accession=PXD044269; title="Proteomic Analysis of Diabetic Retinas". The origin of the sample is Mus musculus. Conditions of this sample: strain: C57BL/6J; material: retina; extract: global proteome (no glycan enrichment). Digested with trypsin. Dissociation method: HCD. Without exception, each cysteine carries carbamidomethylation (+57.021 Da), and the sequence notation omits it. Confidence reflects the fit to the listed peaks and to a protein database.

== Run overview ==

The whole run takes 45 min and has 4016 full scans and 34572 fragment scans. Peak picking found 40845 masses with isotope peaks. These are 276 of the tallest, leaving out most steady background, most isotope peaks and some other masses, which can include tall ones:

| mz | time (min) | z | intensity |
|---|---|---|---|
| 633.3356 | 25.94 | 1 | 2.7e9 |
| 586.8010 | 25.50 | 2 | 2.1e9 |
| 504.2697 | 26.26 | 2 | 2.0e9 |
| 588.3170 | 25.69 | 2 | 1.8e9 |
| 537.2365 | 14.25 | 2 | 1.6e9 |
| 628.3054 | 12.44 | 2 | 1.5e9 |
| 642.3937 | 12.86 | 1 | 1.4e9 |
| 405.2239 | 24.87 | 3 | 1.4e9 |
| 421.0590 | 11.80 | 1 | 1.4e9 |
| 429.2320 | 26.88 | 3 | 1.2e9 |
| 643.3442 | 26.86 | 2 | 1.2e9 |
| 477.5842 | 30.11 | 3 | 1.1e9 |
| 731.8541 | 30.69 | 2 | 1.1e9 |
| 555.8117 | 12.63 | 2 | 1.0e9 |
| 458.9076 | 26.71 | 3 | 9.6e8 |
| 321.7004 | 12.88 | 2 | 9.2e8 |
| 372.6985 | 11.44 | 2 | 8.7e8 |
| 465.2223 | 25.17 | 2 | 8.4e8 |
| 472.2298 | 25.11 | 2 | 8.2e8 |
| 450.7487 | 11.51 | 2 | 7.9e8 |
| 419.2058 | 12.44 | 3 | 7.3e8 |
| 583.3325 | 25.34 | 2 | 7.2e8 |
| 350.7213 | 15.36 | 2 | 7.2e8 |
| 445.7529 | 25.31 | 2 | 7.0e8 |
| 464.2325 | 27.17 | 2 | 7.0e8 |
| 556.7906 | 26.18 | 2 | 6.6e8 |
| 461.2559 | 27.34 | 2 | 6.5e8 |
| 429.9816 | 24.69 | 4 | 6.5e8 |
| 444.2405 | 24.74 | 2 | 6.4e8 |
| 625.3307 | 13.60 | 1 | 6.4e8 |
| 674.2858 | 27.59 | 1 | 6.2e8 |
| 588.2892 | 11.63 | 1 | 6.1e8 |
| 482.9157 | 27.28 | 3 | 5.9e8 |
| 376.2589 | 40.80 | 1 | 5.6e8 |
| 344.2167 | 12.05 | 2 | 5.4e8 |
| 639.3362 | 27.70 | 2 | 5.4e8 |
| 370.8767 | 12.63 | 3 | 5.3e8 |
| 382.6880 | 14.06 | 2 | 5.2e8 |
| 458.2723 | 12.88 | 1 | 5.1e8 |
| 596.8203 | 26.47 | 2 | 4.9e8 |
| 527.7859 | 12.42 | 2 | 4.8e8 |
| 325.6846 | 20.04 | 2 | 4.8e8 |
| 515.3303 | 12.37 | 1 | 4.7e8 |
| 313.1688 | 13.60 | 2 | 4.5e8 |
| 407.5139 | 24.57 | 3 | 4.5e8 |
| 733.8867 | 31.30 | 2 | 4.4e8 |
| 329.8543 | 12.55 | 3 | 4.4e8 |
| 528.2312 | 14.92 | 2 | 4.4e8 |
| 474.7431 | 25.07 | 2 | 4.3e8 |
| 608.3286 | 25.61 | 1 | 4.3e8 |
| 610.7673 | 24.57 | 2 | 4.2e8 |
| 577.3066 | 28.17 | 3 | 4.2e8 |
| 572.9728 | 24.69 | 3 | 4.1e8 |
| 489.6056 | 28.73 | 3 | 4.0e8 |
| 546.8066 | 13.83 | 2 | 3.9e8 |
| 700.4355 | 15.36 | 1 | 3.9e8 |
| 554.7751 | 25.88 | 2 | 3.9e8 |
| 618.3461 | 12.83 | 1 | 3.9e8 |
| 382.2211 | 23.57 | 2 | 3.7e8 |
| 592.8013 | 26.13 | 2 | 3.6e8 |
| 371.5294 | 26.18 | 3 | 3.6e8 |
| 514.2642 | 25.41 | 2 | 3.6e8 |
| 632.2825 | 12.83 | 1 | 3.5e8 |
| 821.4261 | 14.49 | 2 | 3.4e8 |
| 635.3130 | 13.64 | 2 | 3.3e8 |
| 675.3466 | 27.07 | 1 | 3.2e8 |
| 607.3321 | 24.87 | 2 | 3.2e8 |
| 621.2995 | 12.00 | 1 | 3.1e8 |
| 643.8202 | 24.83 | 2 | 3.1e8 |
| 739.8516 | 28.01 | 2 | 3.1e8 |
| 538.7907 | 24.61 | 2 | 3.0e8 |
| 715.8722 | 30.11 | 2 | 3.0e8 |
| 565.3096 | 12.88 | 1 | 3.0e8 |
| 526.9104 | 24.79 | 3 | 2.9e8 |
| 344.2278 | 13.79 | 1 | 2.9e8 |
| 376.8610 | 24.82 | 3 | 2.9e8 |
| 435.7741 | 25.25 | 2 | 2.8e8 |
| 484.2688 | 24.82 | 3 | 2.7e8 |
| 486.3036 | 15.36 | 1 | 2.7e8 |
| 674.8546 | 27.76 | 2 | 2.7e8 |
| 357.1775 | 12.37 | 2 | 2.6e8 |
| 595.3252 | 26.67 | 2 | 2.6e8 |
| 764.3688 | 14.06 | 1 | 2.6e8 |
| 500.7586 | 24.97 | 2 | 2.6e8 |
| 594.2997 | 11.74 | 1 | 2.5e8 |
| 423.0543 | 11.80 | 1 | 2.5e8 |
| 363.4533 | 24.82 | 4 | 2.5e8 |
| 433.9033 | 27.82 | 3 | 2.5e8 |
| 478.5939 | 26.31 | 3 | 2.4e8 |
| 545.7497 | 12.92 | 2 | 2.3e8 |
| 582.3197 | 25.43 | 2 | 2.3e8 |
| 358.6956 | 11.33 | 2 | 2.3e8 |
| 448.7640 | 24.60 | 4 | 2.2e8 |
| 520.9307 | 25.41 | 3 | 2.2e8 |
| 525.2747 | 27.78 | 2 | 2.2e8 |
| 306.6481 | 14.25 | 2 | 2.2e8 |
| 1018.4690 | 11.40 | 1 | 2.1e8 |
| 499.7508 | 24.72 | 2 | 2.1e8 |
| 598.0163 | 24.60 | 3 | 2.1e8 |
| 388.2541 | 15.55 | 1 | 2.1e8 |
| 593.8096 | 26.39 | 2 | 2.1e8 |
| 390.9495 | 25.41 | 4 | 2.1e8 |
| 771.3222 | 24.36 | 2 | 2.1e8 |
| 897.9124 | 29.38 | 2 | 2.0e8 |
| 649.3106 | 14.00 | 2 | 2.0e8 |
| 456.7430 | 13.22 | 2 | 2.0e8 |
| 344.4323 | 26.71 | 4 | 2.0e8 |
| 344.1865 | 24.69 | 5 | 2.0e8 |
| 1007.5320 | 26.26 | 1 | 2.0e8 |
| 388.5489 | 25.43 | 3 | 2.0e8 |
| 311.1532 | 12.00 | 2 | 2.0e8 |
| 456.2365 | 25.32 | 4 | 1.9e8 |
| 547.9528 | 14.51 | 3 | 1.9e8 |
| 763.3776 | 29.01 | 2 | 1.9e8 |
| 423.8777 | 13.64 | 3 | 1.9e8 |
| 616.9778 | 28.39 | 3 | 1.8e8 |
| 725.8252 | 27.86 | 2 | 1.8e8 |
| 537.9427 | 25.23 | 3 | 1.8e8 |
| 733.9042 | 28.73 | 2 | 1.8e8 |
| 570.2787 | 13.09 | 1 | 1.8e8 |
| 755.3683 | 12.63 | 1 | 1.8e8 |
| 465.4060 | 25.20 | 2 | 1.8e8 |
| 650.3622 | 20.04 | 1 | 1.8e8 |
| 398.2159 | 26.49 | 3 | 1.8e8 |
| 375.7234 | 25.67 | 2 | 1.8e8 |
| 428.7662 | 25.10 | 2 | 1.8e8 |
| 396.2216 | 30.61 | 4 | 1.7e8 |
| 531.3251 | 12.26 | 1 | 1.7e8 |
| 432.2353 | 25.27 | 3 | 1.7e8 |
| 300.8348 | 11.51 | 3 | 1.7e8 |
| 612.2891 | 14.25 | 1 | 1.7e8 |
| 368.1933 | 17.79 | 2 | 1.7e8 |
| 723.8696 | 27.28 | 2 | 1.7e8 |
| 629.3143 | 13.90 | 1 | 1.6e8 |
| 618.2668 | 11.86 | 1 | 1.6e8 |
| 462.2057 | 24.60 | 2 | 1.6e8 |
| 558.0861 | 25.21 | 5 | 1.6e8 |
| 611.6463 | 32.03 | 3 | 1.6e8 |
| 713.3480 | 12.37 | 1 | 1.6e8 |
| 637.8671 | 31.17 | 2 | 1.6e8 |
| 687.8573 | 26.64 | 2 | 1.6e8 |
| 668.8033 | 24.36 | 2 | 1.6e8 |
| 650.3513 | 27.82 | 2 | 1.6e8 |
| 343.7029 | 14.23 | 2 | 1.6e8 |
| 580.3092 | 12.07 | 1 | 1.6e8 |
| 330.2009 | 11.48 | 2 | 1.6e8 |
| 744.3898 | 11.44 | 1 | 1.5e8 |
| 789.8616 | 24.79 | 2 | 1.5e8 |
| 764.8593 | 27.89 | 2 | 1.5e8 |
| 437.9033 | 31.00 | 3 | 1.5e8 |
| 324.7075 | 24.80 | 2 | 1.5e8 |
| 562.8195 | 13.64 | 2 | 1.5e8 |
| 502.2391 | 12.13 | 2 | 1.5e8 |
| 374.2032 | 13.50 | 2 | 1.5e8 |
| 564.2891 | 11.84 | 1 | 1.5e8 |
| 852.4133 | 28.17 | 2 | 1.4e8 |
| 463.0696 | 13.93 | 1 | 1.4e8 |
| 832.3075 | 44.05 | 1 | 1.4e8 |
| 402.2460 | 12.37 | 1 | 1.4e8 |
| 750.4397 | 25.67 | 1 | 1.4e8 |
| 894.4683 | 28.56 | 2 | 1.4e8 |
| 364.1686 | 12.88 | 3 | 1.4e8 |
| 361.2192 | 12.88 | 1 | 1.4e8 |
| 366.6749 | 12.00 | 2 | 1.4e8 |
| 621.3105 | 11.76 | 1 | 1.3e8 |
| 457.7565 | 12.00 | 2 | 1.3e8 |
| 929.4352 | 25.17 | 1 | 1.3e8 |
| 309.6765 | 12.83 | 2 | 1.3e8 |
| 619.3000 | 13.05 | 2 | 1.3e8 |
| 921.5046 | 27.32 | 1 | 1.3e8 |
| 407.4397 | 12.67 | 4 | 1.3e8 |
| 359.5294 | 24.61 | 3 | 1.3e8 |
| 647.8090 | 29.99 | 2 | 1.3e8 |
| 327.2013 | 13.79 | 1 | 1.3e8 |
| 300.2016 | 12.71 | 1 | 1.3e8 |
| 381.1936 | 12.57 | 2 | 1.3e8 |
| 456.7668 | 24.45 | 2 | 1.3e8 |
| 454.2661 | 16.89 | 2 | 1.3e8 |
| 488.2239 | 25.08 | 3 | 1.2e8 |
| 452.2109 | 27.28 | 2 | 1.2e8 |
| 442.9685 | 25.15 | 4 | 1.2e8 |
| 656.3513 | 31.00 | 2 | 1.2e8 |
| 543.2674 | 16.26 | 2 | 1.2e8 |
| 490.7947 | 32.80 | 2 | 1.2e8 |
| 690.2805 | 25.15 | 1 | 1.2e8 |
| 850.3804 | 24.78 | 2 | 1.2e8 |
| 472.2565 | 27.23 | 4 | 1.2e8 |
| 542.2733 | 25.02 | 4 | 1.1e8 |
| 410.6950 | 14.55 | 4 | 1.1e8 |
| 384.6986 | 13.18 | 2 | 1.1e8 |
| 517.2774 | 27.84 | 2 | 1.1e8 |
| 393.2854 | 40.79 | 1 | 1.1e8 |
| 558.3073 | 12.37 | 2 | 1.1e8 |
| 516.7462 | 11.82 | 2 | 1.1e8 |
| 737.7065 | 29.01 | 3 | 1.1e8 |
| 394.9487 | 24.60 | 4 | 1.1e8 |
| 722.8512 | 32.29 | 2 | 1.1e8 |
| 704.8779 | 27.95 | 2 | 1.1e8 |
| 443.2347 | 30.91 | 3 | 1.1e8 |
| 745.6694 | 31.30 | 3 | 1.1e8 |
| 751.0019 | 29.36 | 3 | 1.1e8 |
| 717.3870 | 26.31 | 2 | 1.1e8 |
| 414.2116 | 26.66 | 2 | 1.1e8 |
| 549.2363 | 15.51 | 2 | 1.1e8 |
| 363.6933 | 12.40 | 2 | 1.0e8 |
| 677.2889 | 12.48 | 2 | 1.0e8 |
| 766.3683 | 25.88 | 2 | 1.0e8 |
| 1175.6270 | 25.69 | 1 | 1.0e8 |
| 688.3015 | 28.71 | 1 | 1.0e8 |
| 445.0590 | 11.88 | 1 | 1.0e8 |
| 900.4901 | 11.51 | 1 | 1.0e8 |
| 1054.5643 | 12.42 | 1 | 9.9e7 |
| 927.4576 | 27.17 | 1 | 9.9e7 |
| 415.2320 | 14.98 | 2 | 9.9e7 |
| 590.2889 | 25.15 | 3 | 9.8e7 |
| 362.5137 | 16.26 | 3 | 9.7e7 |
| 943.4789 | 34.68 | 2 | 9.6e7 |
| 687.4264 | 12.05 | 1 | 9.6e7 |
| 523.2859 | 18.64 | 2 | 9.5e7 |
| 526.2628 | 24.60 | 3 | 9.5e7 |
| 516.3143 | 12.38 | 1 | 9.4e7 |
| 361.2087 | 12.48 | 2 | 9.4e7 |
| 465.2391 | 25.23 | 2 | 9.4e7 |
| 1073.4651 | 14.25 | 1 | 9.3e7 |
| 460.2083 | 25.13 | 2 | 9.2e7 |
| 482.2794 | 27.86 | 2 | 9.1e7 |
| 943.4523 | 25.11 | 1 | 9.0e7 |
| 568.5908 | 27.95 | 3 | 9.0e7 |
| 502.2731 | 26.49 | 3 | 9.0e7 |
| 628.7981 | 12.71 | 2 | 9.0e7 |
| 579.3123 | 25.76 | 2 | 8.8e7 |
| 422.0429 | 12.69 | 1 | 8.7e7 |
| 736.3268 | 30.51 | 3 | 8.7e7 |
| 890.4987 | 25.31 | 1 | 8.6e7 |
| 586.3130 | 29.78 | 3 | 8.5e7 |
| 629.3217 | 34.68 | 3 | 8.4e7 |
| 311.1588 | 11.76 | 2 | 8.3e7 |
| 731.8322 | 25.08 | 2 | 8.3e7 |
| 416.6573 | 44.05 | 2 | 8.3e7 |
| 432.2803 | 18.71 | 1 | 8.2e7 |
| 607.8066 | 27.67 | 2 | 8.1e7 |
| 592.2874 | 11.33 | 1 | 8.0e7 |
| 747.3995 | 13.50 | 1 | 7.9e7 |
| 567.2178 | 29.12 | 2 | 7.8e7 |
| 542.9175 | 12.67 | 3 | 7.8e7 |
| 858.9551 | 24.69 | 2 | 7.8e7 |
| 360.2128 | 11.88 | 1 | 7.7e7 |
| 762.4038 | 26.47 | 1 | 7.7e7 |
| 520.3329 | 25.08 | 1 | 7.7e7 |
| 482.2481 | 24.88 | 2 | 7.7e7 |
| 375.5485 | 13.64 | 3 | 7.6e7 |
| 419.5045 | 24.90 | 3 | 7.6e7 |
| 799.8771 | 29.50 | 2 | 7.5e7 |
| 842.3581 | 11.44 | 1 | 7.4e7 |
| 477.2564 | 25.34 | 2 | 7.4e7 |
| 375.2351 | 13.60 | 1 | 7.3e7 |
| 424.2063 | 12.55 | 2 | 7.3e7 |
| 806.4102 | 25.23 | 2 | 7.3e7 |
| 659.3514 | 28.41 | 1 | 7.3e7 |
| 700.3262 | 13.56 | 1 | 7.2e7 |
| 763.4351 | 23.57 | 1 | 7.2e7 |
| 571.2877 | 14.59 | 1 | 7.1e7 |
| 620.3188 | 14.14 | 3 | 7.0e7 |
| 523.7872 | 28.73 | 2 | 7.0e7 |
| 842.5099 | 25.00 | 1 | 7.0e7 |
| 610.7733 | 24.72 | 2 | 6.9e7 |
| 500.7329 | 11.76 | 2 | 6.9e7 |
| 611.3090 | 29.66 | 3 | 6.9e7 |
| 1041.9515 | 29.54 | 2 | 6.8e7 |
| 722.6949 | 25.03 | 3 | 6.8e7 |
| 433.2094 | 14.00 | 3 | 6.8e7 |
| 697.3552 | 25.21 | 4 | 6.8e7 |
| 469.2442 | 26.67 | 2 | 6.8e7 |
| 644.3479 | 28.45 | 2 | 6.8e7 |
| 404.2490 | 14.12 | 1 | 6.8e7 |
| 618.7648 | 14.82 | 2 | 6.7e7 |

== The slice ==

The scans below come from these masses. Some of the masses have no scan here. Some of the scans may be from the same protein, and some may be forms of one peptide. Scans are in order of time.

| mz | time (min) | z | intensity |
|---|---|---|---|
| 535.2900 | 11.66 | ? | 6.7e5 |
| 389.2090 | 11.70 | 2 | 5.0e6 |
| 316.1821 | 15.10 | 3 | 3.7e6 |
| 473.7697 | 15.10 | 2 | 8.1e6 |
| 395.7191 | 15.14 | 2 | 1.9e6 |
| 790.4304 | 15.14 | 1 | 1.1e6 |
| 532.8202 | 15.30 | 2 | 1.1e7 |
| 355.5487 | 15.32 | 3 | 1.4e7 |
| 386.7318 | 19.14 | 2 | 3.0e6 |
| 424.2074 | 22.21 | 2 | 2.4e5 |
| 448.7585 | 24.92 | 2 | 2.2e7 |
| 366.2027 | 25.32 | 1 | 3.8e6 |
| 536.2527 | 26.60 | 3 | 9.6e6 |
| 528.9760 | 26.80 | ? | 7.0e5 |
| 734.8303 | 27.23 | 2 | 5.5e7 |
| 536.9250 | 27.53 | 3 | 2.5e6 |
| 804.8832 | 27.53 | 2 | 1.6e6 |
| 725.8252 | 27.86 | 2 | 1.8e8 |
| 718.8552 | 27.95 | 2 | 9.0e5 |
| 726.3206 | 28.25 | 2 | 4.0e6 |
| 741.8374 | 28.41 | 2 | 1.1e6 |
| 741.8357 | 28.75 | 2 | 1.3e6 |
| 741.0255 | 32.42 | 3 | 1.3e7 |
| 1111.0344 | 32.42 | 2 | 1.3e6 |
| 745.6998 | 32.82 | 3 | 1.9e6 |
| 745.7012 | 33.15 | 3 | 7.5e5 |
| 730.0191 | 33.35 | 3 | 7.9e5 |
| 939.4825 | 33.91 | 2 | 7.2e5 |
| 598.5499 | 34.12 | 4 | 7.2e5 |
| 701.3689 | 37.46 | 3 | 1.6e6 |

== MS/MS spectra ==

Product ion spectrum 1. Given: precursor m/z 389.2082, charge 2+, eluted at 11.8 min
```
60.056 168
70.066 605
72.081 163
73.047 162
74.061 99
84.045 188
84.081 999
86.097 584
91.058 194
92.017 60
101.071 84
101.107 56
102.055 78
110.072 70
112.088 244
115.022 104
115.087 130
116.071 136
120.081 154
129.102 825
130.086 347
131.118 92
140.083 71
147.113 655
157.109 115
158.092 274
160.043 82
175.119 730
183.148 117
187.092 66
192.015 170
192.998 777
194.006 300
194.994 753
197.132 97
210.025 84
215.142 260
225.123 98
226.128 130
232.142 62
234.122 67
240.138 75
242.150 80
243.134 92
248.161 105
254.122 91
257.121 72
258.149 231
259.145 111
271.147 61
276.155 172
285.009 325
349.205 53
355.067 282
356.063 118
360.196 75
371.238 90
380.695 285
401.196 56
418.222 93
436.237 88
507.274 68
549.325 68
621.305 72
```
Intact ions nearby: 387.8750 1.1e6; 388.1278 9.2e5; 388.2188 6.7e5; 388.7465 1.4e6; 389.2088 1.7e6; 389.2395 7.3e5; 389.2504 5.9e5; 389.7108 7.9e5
Ion assignments:
175.119 → y1
232.142 → y2
436.237 → y4
507.274 → y5
621.305 → y7
271.147 → b3
157.109 → y1-H2O
158.092 → y1-NH3
418.222 → y4-H2O
254.122 → b3-NH3
380.695 → p-NH3(2+)
112.088 → Imm-R-NH3
120.081 → Imm-F
Peptide candidates:
1) RGGAFGGR (70%)

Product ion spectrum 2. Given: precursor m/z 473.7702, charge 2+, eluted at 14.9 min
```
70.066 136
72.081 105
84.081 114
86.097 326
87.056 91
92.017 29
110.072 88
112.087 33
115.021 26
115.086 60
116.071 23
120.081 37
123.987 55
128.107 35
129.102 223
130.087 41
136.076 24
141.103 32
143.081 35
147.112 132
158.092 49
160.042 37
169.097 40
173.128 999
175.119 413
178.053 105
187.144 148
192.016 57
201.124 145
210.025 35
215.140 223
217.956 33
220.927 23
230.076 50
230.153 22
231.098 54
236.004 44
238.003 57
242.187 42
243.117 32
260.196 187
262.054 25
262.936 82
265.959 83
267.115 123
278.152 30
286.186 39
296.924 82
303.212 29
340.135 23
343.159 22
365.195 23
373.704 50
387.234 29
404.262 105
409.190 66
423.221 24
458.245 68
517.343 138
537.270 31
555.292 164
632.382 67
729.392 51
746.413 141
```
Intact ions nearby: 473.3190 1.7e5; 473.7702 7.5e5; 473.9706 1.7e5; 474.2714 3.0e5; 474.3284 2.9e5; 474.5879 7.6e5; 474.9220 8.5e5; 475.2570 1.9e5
Ion assignments:
175.119 → y1
303.212 → y2
404.262 → y3
517.343 → y4
632.382 → y5
746.413 → y6
373.704 → y6(2+)
201.124 → b2
158.092 → y1-NH3
286.186 → y2-NH3
387.234 → y3-NH3
729.392 → y6-NH3
365.195 → y6-NH3(2+)
173.128 → a2
187.144 → int(IT-CO)
215.140 → int(IT)
230.076 → int(ND)
343.159 → int(LND)
84.081 → Imm-K-NH3
86.097 → Imm-L/I
87.056 → Imm-N
112.087 → Imm-R-NH3
Peptide candidates:
1) SLNDITKR (99%)

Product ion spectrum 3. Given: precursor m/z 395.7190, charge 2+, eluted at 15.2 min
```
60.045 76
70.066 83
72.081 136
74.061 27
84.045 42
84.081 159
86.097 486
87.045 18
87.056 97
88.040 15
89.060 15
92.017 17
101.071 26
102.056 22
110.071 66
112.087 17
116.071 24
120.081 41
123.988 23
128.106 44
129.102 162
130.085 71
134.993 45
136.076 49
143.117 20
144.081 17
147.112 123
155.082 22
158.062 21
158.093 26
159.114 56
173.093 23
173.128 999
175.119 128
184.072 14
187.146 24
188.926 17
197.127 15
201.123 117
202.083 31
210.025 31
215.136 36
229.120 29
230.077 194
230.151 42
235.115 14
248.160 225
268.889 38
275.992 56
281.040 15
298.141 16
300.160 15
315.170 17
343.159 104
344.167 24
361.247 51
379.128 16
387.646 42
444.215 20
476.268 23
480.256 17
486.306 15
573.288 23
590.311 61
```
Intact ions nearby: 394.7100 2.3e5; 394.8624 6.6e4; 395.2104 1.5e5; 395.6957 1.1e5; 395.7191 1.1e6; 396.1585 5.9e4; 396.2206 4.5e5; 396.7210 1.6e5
Against scan 2, this peptide measures about 156.10 Da lighter. Recurring here: scan 2's b2. Shifted by that mass: scan 2's y2 to 147.112 (y1 here), y3 to 248.160 (y2 here), y4 to 361.247 (y3 here), y5 to 476.268 (y4 here), y6 to 590.311 (y5 here).
Ion assignments:
147.112 → y1
248.160 → y2
361.247 → y3
476.268 → y4
590.311 → y5
201.123 → b2
315.170 → b3
129.102 → y1-H2O
130.085 → y1-NH3
230.151 → y2-H2O
573.288 → y5-NH3
298.141 → b3-NH3
60.045 → a1
173.128 → a2
187.146 → int(IT-CO)
197.127 → int(IT-H2O)
202.083 → int(ND-CO)
215.136 → int(IT)
229.120 → int(DI)
230.077 → int(ND)
343.159 → int(LND)
74.061 → Imm-T
84.081 → Imm-K-NH3
86.097 → Imm-L/I
87.056 → Imm-N
88.040 → Imm-D
Peptide candidates:
1) SLNDITK (99%)

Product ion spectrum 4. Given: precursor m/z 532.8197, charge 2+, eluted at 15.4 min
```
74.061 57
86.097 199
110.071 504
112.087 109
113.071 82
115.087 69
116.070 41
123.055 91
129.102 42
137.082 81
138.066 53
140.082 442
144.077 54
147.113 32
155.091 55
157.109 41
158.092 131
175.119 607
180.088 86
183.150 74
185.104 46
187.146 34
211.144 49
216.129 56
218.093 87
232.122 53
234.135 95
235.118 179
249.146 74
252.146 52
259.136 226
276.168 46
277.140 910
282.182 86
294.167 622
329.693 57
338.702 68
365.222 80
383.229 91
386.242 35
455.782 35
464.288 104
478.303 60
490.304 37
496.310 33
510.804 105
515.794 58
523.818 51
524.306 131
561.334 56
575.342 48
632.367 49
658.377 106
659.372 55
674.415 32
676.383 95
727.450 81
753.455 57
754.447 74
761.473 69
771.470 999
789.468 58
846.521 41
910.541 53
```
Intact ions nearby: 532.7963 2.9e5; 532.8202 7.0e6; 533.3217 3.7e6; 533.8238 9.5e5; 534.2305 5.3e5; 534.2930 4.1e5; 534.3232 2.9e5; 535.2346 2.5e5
Ion assignments:
175.119 → y1
276.168 → y2
490.304 → y4
561.334 → y5
674.415 → y6
771.470 → y7
386.242 → y7(2+)
464.288 → y8(2+)
294.167 → b2
575.342 → b5
676.383 → b6
338.702 → b6(2+)
789.468 → b7
157.109 → y1-H2O
158.092 → y1-NH3
259.136 → y2-NH3
753.455 → y7-H2O
754.447 → y7-NH3
910.541 → y8-NH3
455.782 → y8-NH3(2+)
277.140 → b2-NH3
658.377 → b6-H2O
659.372 → b6-NH3
329.693 → b6-H2O(2+)
761.473 → a7
523.818 → p-H2O(2+)
524.306 → p-NH3(2+)
183.150 → int(PL-CO)
211.144 → int(PL)
282.182 → int(PLA)
383.229 → int(PLAT)
496.310 → int(PLATI)
74.061 → Imm-T
86.097 → Imm-L/I
110.071 → Imm-H
112.087 → Imm-R-NH3
Peptide candidates:
1) HRPLATITR (99%)

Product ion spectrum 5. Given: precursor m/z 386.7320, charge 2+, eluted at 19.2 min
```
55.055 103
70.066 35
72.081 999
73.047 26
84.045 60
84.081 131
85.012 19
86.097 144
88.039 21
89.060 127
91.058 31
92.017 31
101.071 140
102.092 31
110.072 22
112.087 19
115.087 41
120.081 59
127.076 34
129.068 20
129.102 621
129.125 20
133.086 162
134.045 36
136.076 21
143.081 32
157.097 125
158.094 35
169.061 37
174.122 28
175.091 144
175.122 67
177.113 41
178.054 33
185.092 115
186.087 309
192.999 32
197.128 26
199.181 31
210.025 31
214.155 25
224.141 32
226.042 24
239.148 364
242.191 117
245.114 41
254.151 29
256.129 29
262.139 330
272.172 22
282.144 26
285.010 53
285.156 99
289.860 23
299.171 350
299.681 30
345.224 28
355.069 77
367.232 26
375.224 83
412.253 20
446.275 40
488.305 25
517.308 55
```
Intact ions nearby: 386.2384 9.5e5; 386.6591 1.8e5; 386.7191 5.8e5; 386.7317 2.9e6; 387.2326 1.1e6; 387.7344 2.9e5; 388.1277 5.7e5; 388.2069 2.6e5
Ion assignments:
134.045 → y1
262.139 → y2
375.224 → y3
488.305 → y4
157.097 → b2
285.156 → b3
245.114 → y2-NH3
299.681 → y5-H2O(2+)
129.102 → a2
186.087 → int(GQ)
299.171 → int(GQL)
412.253 → int(GQLL)
72.081 → Imm-V
84.045 → Imm-Q-NH3
84.081 → Imm-K-NH3
86.097 → Imm-L/I
88.039 → Imm-D
101.071 → Imm-Q
Peptide candidates:
1) VGQLLKD (90%)

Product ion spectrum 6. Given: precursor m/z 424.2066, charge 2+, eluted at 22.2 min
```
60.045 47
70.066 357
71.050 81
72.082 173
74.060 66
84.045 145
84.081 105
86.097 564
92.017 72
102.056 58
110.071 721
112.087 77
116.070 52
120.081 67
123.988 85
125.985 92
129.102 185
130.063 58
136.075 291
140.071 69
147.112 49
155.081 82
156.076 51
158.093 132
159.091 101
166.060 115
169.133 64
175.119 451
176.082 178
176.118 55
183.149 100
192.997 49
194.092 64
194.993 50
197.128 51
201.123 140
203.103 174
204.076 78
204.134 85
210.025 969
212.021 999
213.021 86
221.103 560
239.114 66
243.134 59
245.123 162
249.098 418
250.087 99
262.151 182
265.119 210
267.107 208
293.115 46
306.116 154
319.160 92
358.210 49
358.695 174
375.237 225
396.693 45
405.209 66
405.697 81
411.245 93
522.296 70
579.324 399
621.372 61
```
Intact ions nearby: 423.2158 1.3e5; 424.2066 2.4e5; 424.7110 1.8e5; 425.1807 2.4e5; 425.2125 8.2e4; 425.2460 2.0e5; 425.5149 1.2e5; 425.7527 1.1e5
Ion assignments: none made
Peptide candidates: no confident match

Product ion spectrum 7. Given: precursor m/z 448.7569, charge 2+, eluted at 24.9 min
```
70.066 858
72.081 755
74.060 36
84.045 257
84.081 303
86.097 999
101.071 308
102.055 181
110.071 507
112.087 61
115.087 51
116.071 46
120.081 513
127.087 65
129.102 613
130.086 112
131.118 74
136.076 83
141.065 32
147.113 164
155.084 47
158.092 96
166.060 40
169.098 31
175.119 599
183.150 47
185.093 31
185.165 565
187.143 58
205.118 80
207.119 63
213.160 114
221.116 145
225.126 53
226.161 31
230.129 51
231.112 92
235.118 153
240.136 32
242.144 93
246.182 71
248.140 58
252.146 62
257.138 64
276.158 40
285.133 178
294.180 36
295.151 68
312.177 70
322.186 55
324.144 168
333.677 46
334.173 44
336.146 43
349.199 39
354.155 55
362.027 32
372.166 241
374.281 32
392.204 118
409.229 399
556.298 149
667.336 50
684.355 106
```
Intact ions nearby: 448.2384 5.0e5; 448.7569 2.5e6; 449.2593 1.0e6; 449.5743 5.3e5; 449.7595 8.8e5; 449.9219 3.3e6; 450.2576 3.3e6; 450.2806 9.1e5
Ion assignments:
175.119 → y1
312.177 → y2
409.229 → y3
556.298 → y4
684.355 → y5
213.160 → b2
158.092 → y1-NH3
295.151 → y2-NH3
392.204 → y3-NH3
185.165 → a2
235.118 → int(PH)
70.066 → Imm-P
72.081 → Imm-V
84.045 → Imm-Q-NH3
86.097 → Imm-L/I
101.071 → Imm-Q
110.071 → Imm-H
112.087 → Imm-R-NH3
120.081 → Imm-F
Peptide candidates:
1) VLQFPHR (95%)

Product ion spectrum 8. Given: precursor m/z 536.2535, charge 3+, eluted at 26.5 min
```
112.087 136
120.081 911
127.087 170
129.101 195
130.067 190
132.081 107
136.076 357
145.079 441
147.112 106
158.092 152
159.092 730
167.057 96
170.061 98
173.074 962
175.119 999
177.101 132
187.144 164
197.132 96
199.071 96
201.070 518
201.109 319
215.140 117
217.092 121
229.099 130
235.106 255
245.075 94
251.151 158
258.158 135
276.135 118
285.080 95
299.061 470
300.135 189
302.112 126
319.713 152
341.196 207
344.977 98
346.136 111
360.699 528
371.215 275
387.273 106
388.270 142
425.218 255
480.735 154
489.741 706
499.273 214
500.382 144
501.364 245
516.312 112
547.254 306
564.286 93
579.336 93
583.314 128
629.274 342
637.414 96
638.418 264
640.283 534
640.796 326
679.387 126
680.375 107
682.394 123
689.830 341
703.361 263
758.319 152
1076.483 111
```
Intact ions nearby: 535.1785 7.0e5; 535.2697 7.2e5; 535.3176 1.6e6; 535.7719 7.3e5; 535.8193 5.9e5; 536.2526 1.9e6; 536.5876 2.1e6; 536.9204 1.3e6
Ion assignments: none made
Peptide candidates: none found

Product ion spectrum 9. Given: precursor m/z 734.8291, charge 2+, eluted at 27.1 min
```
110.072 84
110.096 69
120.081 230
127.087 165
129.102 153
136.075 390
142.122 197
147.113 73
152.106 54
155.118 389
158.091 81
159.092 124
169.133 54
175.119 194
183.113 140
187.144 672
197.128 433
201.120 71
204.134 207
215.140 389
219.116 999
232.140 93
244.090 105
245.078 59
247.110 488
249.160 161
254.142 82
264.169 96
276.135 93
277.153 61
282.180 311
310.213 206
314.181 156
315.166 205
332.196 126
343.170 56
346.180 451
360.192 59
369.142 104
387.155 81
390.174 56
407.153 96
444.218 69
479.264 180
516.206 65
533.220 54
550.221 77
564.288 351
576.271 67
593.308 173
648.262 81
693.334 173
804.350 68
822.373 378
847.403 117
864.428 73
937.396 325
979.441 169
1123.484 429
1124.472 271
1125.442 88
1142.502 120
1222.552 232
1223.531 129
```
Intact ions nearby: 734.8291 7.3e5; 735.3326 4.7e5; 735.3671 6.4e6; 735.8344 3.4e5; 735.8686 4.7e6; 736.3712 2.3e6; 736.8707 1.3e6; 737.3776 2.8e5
Ion assignments:
175.119 → y1
232.140 → y2
360.192 → y3
564.288 → y5
693.334 → y6
822.373 → y7
937.396 → y8
1123.484 → y9
1222.552 → y10
247.110 → b2
346.180 → b3
158.091 → y1-NH3
343.170 → y3-NH3
804.350 → y7-H2O
183.113 → b2-CH4SO
282.180 → b3-CH4SO
219.116 → a2
390.174 → int(GFQG)
120.081 → Imm-F
159.092 → Imm-W
Peptide candidates:
1) M(ox)VVWDEEGFQGR (99%)

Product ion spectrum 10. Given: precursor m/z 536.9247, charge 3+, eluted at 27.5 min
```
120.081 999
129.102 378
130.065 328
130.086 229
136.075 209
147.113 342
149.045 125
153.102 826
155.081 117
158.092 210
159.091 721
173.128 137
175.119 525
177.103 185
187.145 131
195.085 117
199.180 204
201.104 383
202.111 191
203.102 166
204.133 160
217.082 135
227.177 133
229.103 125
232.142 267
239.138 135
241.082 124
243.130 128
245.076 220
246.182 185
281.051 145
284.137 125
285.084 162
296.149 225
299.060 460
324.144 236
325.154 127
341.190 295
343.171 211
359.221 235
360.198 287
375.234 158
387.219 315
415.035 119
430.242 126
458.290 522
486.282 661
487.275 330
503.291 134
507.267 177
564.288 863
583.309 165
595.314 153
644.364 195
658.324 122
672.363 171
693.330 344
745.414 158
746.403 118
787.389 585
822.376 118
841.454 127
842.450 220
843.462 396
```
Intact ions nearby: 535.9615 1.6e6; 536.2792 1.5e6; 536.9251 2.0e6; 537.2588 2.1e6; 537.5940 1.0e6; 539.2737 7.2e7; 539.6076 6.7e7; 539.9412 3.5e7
Compared with scan 9, the neutral mass is about 140.11 Da heavier. Shared peaks include scan 9's y1, y2, y3, y5, y6 and y7. Shifted by that mass: scan 9's b2 to 387.219 (b3 here), b3 to 486.282 (b4 here).
Ion assignments:
175.119 → y1
232.142 → y2
360.198 → y3
507.267 → y4
564.288 → y5
693.330 → y6
822.376 → y7
387.219 → b3
486.282 → b4
672.363 → b5
787.389 → b6
158.092 → y1-NH3
343.171 → y3-NH3
359.221 → a3
458.290 → a4
120.081 → Imm-F
159.091 → Imm-W
Peptide candidates:
1) RMVVWDEEGFQGR (99%)

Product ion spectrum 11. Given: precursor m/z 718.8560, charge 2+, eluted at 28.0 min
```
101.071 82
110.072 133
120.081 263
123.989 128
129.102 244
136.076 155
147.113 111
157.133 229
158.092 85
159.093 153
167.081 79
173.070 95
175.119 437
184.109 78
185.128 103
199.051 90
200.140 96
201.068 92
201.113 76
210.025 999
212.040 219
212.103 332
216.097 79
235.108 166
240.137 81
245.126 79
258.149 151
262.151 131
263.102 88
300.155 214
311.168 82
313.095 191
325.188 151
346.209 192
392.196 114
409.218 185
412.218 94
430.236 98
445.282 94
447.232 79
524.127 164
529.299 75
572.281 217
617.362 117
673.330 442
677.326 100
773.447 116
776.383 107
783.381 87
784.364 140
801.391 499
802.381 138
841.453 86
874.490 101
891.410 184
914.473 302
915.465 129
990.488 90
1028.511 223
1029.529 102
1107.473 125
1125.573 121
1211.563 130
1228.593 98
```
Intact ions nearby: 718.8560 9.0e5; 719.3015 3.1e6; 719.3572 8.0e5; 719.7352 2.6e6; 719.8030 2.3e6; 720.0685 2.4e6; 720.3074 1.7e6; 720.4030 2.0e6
Ion assignments:
175.119 → y1
677.326 → y6
776.383 → y7
891.410 → y8
185.128 → b2
300.155 → b3
447.232 → b4
990.488 → b9
158.092 → y1-NH3
157.133 → a2
120.081 → Imm-F
Peptide candidates:
1) AIDFVDVTESNAR (99%)

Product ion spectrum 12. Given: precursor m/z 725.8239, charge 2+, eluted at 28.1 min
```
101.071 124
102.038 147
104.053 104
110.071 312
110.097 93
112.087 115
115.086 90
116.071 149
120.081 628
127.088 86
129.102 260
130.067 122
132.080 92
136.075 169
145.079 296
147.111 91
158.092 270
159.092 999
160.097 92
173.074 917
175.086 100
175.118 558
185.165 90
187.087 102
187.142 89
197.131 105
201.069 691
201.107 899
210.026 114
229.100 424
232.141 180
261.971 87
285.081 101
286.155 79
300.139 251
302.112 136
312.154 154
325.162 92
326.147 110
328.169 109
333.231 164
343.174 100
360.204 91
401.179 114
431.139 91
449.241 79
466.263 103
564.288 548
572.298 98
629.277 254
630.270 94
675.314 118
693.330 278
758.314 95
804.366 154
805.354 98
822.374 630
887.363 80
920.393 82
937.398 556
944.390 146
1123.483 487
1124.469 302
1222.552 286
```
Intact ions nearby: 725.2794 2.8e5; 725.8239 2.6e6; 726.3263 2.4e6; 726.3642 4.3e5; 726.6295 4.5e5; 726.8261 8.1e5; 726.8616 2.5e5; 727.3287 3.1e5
Ion assignments: none made
Peptide candidates: none found

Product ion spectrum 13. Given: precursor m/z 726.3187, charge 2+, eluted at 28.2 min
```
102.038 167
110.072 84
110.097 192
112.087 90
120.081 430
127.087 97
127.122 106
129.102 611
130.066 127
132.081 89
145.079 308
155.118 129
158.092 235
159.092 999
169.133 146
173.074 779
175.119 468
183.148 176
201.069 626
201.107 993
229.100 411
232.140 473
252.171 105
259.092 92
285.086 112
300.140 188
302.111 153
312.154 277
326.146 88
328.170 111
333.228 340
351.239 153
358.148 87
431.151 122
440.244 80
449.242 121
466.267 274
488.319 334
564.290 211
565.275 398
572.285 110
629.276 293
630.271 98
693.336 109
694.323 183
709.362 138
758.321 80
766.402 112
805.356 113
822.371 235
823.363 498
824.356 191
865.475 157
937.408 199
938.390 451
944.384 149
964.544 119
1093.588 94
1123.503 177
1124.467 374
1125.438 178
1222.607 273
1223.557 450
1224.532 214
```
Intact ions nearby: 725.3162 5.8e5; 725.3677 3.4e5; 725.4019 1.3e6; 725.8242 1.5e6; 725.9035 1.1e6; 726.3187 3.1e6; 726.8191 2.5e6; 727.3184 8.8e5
Ion assignments: none made
Peptide candidates: none found

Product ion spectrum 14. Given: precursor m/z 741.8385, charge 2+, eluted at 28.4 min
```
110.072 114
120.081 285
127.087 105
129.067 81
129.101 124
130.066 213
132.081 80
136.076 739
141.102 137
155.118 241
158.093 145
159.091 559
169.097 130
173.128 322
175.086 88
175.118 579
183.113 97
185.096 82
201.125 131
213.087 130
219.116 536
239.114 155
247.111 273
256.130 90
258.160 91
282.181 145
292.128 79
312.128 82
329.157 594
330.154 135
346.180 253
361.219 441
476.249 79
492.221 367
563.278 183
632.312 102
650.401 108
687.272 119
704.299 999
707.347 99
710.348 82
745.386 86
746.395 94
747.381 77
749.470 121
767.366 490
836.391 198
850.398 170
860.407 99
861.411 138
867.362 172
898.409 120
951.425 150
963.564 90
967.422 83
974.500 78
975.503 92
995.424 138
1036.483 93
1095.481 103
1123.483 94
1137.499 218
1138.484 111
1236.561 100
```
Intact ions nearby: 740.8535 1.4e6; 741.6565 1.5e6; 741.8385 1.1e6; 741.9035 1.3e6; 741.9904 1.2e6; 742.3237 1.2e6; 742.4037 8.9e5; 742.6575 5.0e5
Relative to scan 9, the neutral mass is about 14.02 Da heavier. Recurring here: that scan's b2, b3 and y1. Shifted by that mass: that scan's y6 to 707.347, y7 to 836.391, y8 to 951.425, y9 to 1137.499, y10 to 1236.561.
Ion assignments:
175.118 → y1
707.347 → y6
836.391 → y7
951.425 → y8
1137.499 → y9
1236.561 → y10
247.111 → b2
346.180 → b3
1123.483 → b9
158.093 → y1-NH3
183.113 → b2-CH4SO
282.181 → b3-CH4SO
219.116 → a2
1095.481 → a9
120.081 → Imm-F
159.091 → Imm-W
Peptide candidates:
1) M(ox)VVWDEE(me)GFQGR (80%)

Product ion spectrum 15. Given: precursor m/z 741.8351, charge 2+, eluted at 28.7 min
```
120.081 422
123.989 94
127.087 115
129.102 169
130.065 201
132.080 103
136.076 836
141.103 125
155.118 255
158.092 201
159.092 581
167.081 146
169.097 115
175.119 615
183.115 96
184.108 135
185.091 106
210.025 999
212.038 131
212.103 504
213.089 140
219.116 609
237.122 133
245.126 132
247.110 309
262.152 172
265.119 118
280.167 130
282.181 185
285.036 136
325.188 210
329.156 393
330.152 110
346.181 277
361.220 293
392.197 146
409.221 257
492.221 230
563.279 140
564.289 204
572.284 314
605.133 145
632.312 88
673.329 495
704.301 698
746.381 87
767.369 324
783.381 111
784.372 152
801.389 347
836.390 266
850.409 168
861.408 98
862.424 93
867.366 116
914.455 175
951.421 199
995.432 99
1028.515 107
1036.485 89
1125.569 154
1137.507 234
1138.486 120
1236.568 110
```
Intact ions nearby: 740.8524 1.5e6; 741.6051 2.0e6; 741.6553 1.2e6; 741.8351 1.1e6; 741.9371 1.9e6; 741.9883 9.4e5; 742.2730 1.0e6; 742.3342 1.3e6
Ion assignments:
175.119 → y1
564.289 → y5
836.390 → y7
951.421 → y8
1137.507 → y9
1236.568 → y10
247.110 → b2
346.181 → b3
158.092 → y1-NH3
183.115 → b2-CH4SO
282.181 → b3-CH4SO
219.116 → a2
120.081 → Imm-F
159.092 → Imm-W
Peptide candidates:
1) M(ox)VVWDE(me)EGFQGR (45%)
2) M(ox)VVWDEE(me)GFQGR (45%)

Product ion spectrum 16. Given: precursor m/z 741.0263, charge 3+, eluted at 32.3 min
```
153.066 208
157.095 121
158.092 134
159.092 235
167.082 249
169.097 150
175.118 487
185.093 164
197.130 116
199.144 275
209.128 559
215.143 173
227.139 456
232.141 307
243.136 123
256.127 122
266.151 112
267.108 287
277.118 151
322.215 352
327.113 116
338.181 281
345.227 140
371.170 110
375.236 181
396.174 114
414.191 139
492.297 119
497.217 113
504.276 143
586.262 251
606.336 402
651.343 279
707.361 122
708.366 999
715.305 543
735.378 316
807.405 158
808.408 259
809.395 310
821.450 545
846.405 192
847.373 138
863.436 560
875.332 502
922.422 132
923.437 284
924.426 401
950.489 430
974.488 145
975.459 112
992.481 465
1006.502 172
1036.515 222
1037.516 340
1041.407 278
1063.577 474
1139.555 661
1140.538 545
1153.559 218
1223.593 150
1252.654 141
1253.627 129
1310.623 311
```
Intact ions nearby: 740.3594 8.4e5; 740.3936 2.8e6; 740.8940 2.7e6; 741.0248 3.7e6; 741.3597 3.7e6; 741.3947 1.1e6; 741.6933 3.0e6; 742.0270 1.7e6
Ion assignments:
175.118 → y1
375.236 → y3
504.276 → y4
651.343 → y5
708.366 → y6
821.450 → y7
950.489 → y8
1063.577 → y9
267.108 → b2
586.262 → b5
715.305 → b6
875.332 → b7
158.092 → y1-NH3
809.395 → y14-H2O(2+)
497.217 → b4-H2O
1041.407 → b9-H2O
Peptide candidates:
1) HEFTAECPSVLELGFETVR (99%)

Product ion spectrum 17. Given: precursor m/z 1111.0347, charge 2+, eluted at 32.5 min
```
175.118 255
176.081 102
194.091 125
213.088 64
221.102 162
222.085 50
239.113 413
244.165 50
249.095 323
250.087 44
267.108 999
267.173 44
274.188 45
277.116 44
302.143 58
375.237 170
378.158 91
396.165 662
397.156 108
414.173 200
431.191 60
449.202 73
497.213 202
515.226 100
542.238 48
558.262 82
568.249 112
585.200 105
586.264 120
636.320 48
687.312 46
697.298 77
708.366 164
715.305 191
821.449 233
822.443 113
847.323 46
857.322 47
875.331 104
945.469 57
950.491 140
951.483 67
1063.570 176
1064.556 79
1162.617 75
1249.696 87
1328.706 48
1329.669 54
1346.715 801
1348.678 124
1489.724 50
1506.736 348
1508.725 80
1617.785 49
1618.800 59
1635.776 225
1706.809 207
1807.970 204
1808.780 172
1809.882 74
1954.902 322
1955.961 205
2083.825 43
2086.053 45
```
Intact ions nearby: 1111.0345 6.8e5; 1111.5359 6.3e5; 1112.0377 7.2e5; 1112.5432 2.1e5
The same neutral mass as scan 16, in a different charge state and at about the same time. The peaks in common include scan 16's b6, b7, y1, y3, y6, y7, y8 and y9.
Ion assignments:
175.118 → y1
274.188 → y2
375.237 → y3
708.366 → y6
821.449 → y7
950.491 → y8
1063.570 → y9
1249.696 → y11
1346.715 → y12
1506.736 → y13
1635.776 → y14
1706.809 → y15
267.108 → b2
414.173 → b3
515.226 → b4
586.264 → b5
715.305 → b6
875.331 → b7
1328.706 → y12-H2O
1489.724 → y13-NH3
1617.785 → y14-H2O
1618.800 → y14-NH3
249.095 → b2-H2O
396.165 → b3-H2O
497.213 → b4-H2O
568.249 → b5-H2O
697.298 → b6-H2O
857.322 → b7-H2O
239.113 → a2
558.262 → a5
687.312 → a6
277.116 → int(EF)
449.202 → int(EFTA)
Peptide candidates:
1) HEFTAECPSVLELGFETVR (99%)

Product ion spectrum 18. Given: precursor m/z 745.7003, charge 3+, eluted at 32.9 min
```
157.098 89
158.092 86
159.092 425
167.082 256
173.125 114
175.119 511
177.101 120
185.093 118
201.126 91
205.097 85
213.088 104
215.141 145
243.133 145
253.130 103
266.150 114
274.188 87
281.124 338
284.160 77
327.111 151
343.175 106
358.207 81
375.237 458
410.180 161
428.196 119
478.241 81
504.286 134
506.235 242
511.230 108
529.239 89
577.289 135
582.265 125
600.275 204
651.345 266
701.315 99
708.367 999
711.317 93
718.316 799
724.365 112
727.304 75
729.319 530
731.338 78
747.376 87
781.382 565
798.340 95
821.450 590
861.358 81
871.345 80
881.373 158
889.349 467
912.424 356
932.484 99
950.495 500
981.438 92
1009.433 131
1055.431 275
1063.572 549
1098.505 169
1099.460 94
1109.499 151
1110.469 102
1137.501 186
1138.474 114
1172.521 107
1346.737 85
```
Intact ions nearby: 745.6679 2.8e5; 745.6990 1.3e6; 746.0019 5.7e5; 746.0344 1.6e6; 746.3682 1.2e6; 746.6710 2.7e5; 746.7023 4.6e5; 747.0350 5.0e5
Against scan 16, the neutral mass is about 14.02 Da heavier. The peaks in common include that scan's y1, y3, y4, y5, y6, y7, y8 and y9. Moved by the same mass: scan 16's b2 to 281.124, b5 to 600.275, b6 to 729.319, b7 to 889.349.
Ion assignments:
175.119 → y1
274.188 → y2
375.237 → y3
504.286 → y4
651.345 → y5
708.367 → y6
821.450 → y7
950.495 → y8
1063.572 → y9
1346.737 → y12
281.124 → b2
428.196 → b3
529.239 → b4
600.275 → b5
729.319 → b6
889.349 → b7
1172.521 → b10
981.438 → b17(2+)
158.092 → y1-NH3
358.207 → y3-NH3
932.484 → y8-H2O
410.180 → b3-H2O
511.230 → b4-H2O
582.265 → b5-H2O
711.317 → b6-H2O
871.345 → b7-H2O
1055.431 → b9-H2O
253.130 → a2
861.358 → a7
157.098 → int(PS-CO)
167.082 → int(PS-H2O)
177.101 → int(GF-CO)
185.093 → int(PS)
205.097 → int(GF)
243.133 → int(LE)
266.150 → int(PSV-H2O)
284.160 → int(PSV)
Peptide candidates:
1) HE(me)FTAECPSVLELGFETVR (90%)

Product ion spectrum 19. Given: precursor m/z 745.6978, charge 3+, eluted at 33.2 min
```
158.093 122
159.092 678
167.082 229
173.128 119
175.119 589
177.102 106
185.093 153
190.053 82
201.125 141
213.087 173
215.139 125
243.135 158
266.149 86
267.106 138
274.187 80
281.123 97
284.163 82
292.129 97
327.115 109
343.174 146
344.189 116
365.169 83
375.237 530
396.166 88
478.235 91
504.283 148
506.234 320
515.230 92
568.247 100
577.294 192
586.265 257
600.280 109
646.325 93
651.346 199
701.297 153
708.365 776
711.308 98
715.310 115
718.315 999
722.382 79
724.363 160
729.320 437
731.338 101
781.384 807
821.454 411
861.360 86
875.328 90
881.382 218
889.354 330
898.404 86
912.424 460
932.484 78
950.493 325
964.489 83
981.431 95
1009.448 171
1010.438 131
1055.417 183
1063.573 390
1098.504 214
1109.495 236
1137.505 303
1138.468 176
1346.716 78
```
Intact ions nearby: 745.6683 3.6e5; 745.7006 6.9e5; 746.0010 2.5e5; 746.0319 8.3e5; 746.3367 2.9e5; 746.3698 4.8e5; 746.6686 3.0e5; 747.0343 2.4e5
Same precursor as scan 18 and at about the same time. A modification may sit on another residue here, which would move the fragments between the two sites. Recurring here: that scan's y3, y4, y5, y6, y7, y8, y9 and y12.
Ion assignments:
175.119 → y1
274.187 → y2
375.237 → y3
504.283 → y4
651.346 → y5
708.365 → y6
821.454 → y7
950.493 → y8
1063.573 → y9
1346.716 → y12
267.106 → b2
515.230 → b4
586.265 → b5
729.320 → b6
365.169 → b6(2+)
889.354 → b7
158.093 → y1-NH3
932.484 → y8-H2O
396.166 → b3-H2O
568.247 → b5-H2O
711.308 → b6-H2O
1055.417 → b9-H2O
861.360 → a7
167.082 → int(PS-H2O)
173.128 → int(TV-CO)
185.093 → int(PS)
201.125 → int(TV)
215.139 → int(LE-CO)
243.135 → int(LE)
266.149 → int(PSV-H2O)
284.163 → int(PSV)
Peptide candidates:
1) HEFTAE(me)CPSVLELGFETVR (90%)

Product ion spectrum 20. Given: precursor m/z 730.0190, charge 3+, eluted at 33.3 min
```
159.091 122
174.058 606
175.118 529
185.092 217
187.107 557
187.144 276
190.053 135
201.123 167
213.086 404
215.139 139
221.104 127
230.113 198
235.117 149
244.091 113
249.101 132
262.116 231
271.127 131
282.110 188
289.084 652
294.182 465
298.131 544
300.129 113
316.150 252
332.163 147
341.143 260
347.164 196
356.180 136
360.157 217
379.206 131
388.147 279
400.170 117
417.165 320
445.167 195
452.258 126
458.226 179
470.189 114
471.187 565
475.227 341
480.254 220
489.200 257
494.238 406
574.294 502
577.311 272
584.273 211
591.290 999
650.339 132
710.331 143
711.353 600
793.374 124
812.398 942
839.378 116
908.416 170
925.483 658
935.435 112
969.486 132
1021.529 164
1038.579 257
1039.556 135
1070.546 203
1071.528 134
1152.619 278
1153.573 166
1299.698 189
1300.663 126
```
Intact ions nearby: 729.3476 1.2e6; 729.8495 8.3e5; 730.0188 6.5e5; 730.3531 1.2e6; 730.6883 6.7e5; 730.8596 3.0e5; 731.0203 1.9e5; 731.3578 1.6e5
Ion assignments:
175.118 → y1
347.164 → y3
475.227 → y4
574.294 → y5
711.353 → y6
356.180 → y6(2+)
812.398 → y7
925.483 → y8
1038.579 → y9
1152.619 → y10
1299.698 → y11
650.339 → y11(2+)
1021.529 → y9-NH3
341.143 → int(PDQ)
470.189 → int(PDQE)
Peptide candidates:
1) AGSPDQEGFFNLLTHVQGDR (99%)

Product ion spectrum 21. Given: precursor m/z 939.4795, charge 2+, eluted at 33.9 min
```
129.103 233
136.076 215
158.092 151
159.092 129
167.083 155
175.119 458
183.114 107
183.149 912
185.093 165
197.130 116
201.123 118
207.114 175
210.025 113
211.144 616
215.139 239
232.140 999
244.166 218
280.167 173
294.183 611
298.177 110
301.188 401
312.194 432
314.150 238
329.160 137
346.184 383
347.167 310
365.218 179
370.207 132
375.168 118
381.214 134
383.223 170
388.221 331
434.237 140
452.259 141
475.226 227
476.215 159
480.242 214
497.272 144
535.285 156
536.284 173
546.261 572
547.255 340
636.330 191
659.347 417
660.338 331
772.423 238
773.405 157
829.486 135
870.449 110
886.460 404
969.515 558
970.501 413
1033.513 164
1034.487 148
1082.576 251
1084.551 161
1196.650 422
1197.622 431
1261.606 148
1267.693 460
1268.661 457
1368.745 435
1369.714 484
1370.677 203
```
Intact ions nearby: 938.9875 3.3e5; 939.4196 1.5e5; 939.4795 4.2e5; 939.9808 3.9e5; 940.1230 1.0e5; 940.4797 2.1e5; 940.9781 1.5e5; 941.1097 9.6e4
Ion assignments:
175.119 → y1
232.140 → y2
346.184 → y3
475.226 → y4
546.261 → y5
659.347 → y6
772.423 → y7
886.460 → y8
1033.513 → y9
1261.606 → y11
158.092 → y1-NH3
329.160 → y3-NH3
969.515 → y9-CH4SO
1197.622 → y11-CH4SO
1268.661 → y12-CH4SO
1369.714 → y13-CH4SO
314.150 → b3-H2O
207.114 → a2
280.167 → int(SPL-H2O)
298.177 → int(SPL)
375.168 → int(LM(ox)N)
Peptide candidates:
1) FSPLTAN(deam)LM(ox)NLLAENGR (75%)
2) FSPLTANLM(ox)NLLAENGR isolated at M+1 (15%)
3) FSPLTANLM(ox)N(deam)LLAENGR (5%)

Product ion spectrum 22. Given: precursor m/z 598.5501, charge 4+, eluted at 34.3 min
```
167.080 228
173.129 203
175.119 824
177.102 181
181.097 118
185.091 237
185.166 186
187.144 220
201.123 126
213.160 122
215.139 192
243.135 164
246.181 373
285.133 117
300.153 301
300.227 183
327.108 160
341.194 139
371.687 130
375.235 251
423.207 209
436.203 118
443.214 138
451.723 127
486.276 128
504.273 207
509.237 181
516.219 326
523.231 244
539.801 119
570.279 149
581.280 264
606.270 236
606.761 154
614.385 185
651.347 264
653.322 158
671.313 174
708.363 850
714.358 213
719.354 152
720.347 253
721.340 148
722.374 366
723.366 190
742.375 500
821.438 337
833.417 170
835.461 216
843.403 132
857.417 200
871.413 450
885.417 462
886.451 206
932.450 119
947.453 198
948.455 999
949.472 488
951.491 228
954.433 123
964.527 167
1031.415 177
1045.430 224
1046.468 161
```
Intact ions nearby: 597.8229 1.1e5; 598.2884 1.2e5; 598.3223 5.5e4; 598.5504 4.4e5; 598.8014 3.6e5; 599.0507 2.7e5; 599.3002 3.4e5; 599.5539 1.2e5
Compared with scan 18, this peptide measures about 156.09 Da heavier. The peaks in common include scan 18's y1, y3, y4, y5, y6 and y7. Shifted by that mass: that scan's b6 to 885.417 (b7 here).
Ion assignments:
175.119 → y1
375.235 → y3
504.273 → y4
651.347 → y5
708.363 → y6
821.438 → y7
423.207 → b3
570.279 → b4
671.313 → b5
742.375 → b6
371.687 → b6(2+)
885.417 → b7
443.214 → b7(2+)
523.231 → b8(2+)
721.340 → b12(2+)
486.276 → y4-H2O
653.322 → b5-H2O
606.270 → b10-H2O(2+)
606.761 → b10-NH3(2+)
833.417 → b14-H2O(2+)
300.153 → int(ELG)
Peptide candidates:
1) RHEFTAE(me)CPSVLELGFETVR (70%)
2) RHEFTAECPSVLE(me)LGFETVR (15%)

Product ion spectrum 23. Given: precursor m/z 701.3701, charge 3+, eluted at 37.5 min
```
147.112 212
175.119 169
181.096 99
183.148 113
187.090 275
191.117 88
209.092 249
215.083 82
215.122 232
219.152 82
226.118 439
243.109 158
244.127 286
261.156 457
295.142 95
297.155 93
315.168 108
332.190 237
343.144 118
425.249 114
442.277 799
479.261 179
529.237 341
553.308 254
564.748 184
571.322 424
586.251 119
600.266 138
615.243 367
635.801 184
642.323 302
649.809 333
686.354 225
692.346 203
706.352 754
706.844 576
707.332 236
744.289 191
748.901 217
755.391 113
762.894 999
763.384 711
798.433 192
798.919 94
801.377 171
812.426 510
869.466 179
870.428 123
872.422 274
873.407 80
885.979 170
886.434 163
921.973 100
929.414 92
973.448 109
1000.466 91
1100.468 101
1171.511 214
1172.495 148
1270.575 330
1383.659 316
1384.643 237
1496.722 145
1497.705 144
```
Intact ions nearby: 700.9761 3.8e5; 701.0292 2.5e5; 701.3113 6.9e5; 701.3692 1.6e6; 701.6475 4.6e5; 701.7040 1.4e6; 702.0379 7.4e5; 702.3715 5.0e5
Ion assignments:
147.112 → y1
261.156 → y2
332.190 → y3
479.261 → y4
615.243 → b5
744.289 → b6
564.748 → b9(2+)
600.266 → b10(2+)
649.809 → b11(2+)
706.352 → b12(2+)
762.894 → b13(2+)
812.426 → b14(2+)
244.127 → y2-NH3
315.168 → y3-NH3
Peptide candidates:
1) M(ox)LQED(-h2o)ELRDAVLLVFANK (45%)
2) M(ox)LQE(-h2o)DELRDAVLLVFANK (25%)
3) M(ox)LQEDE(-h2o)LRDAVLLVFANK (10%)
4) M(ox)LQEDELRD(-h2o)AVLLVFANK (5%)

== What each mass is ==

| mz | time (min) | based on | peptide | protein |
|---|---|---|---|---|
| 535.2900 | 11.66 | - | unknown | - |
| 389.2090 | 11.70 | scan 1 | RGGAFGGR (uncertain) | Rbm3, if the peptide is right |
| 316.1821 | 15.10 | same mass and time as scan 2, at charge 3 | SLNDITKR | Atp5po |
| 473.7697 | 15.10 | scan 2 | SLNDITKR | Atp5po |
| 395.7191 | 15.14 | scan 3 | SLNDITK | Atp5po |
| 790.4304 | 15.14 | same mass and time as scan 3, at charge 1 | SLNDITK | Atp5po |
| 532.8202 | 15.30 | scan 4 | HRPLATITR | Grifin |
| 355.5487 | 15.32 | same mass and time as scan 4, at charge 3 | HRPLATITR | Grifin |
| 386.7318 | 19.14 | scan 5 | VGQLLKD | Atp5po |
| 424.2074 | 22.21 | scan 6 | unknown | - |
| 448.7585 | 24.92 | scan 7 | VLQFPHR | Grifin |
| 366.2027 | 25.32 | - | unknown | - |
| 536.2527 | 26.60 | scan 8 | unknown | - |
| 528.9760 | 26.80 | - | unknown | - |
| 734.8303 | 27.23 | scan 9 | M(ox)VVWDEEGFQGR | Cryba4 |
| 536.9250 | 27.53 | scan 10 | RMVVWDEEGFQGR | Cryba4 |
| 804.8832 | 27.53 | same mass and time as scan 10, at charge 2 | RMVVWDEEGFQGR | Cryba4 |
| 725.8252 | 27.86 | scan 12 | unknown | - |
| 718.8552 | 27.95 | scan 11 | AIDFVDVTESNAR | Gatd1 |
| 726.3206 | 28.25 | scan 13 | unknown | - |
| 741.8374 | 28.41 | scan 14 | M(ox)VVWDEE(me)GFQGR (uncertain) | Cryba4, if the peptide is right |
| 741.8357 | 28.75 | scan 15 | M(ox)VVWDE(me)EGFQGR (site uncertain) | Cryba4 |
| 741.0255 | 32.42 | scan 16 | HEFTAECPSVLELGFETVR | Cryba4 |
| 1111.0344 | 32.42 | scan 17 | HEFTAECPSVLELGFETVR | Cryba4 |
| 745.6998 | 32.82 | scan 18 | HE(me)FTAECPSVLELGFETVR | Cryba4 |
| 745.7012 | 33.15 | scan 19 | HEFTAE(me)CPSVLELGFETVR | Cryba4 |
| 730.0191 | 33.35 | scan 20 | AGSPDQEGFFNLLTHVQGDR | Pcp2 |
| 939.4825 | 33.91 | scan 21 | FSPLTAN(deam)LM(ox)NLLAENGR (modification uncertain) | Atp5po |
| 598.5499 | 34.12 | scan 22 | RHEFTAE(me)CPSVLELGFETVR (site uncertain) | Cryba4 |
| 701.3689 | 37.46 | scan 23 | M(ox)LQED(-h2o)ELRDAVLLVFANK (site uncertain) | Arf5 |

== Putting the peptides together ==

- Scans 2, 3, 5 and 21: 4 peptides of ATP synthase peripheral stalk subunit OSCP, mitochondrial (Atp5po, Q9DB20). These scans cover residues 65-71, 91-98 and 101-117 of its 213 residues.
- Scans 4 and 7: 2 peptides of Grifin (Grifin, Q9D1U0). These scans cover residues 103-118 of its 144 residues.
- Scans 9, 10, 15, 16, 17, 18, 19 and 22: 4 peptides of Beta-crystallin A4 (Cryba4, Q9JJV0). These scans cover residues 13-45 of its 196 residues. Scan 14 may belong here too.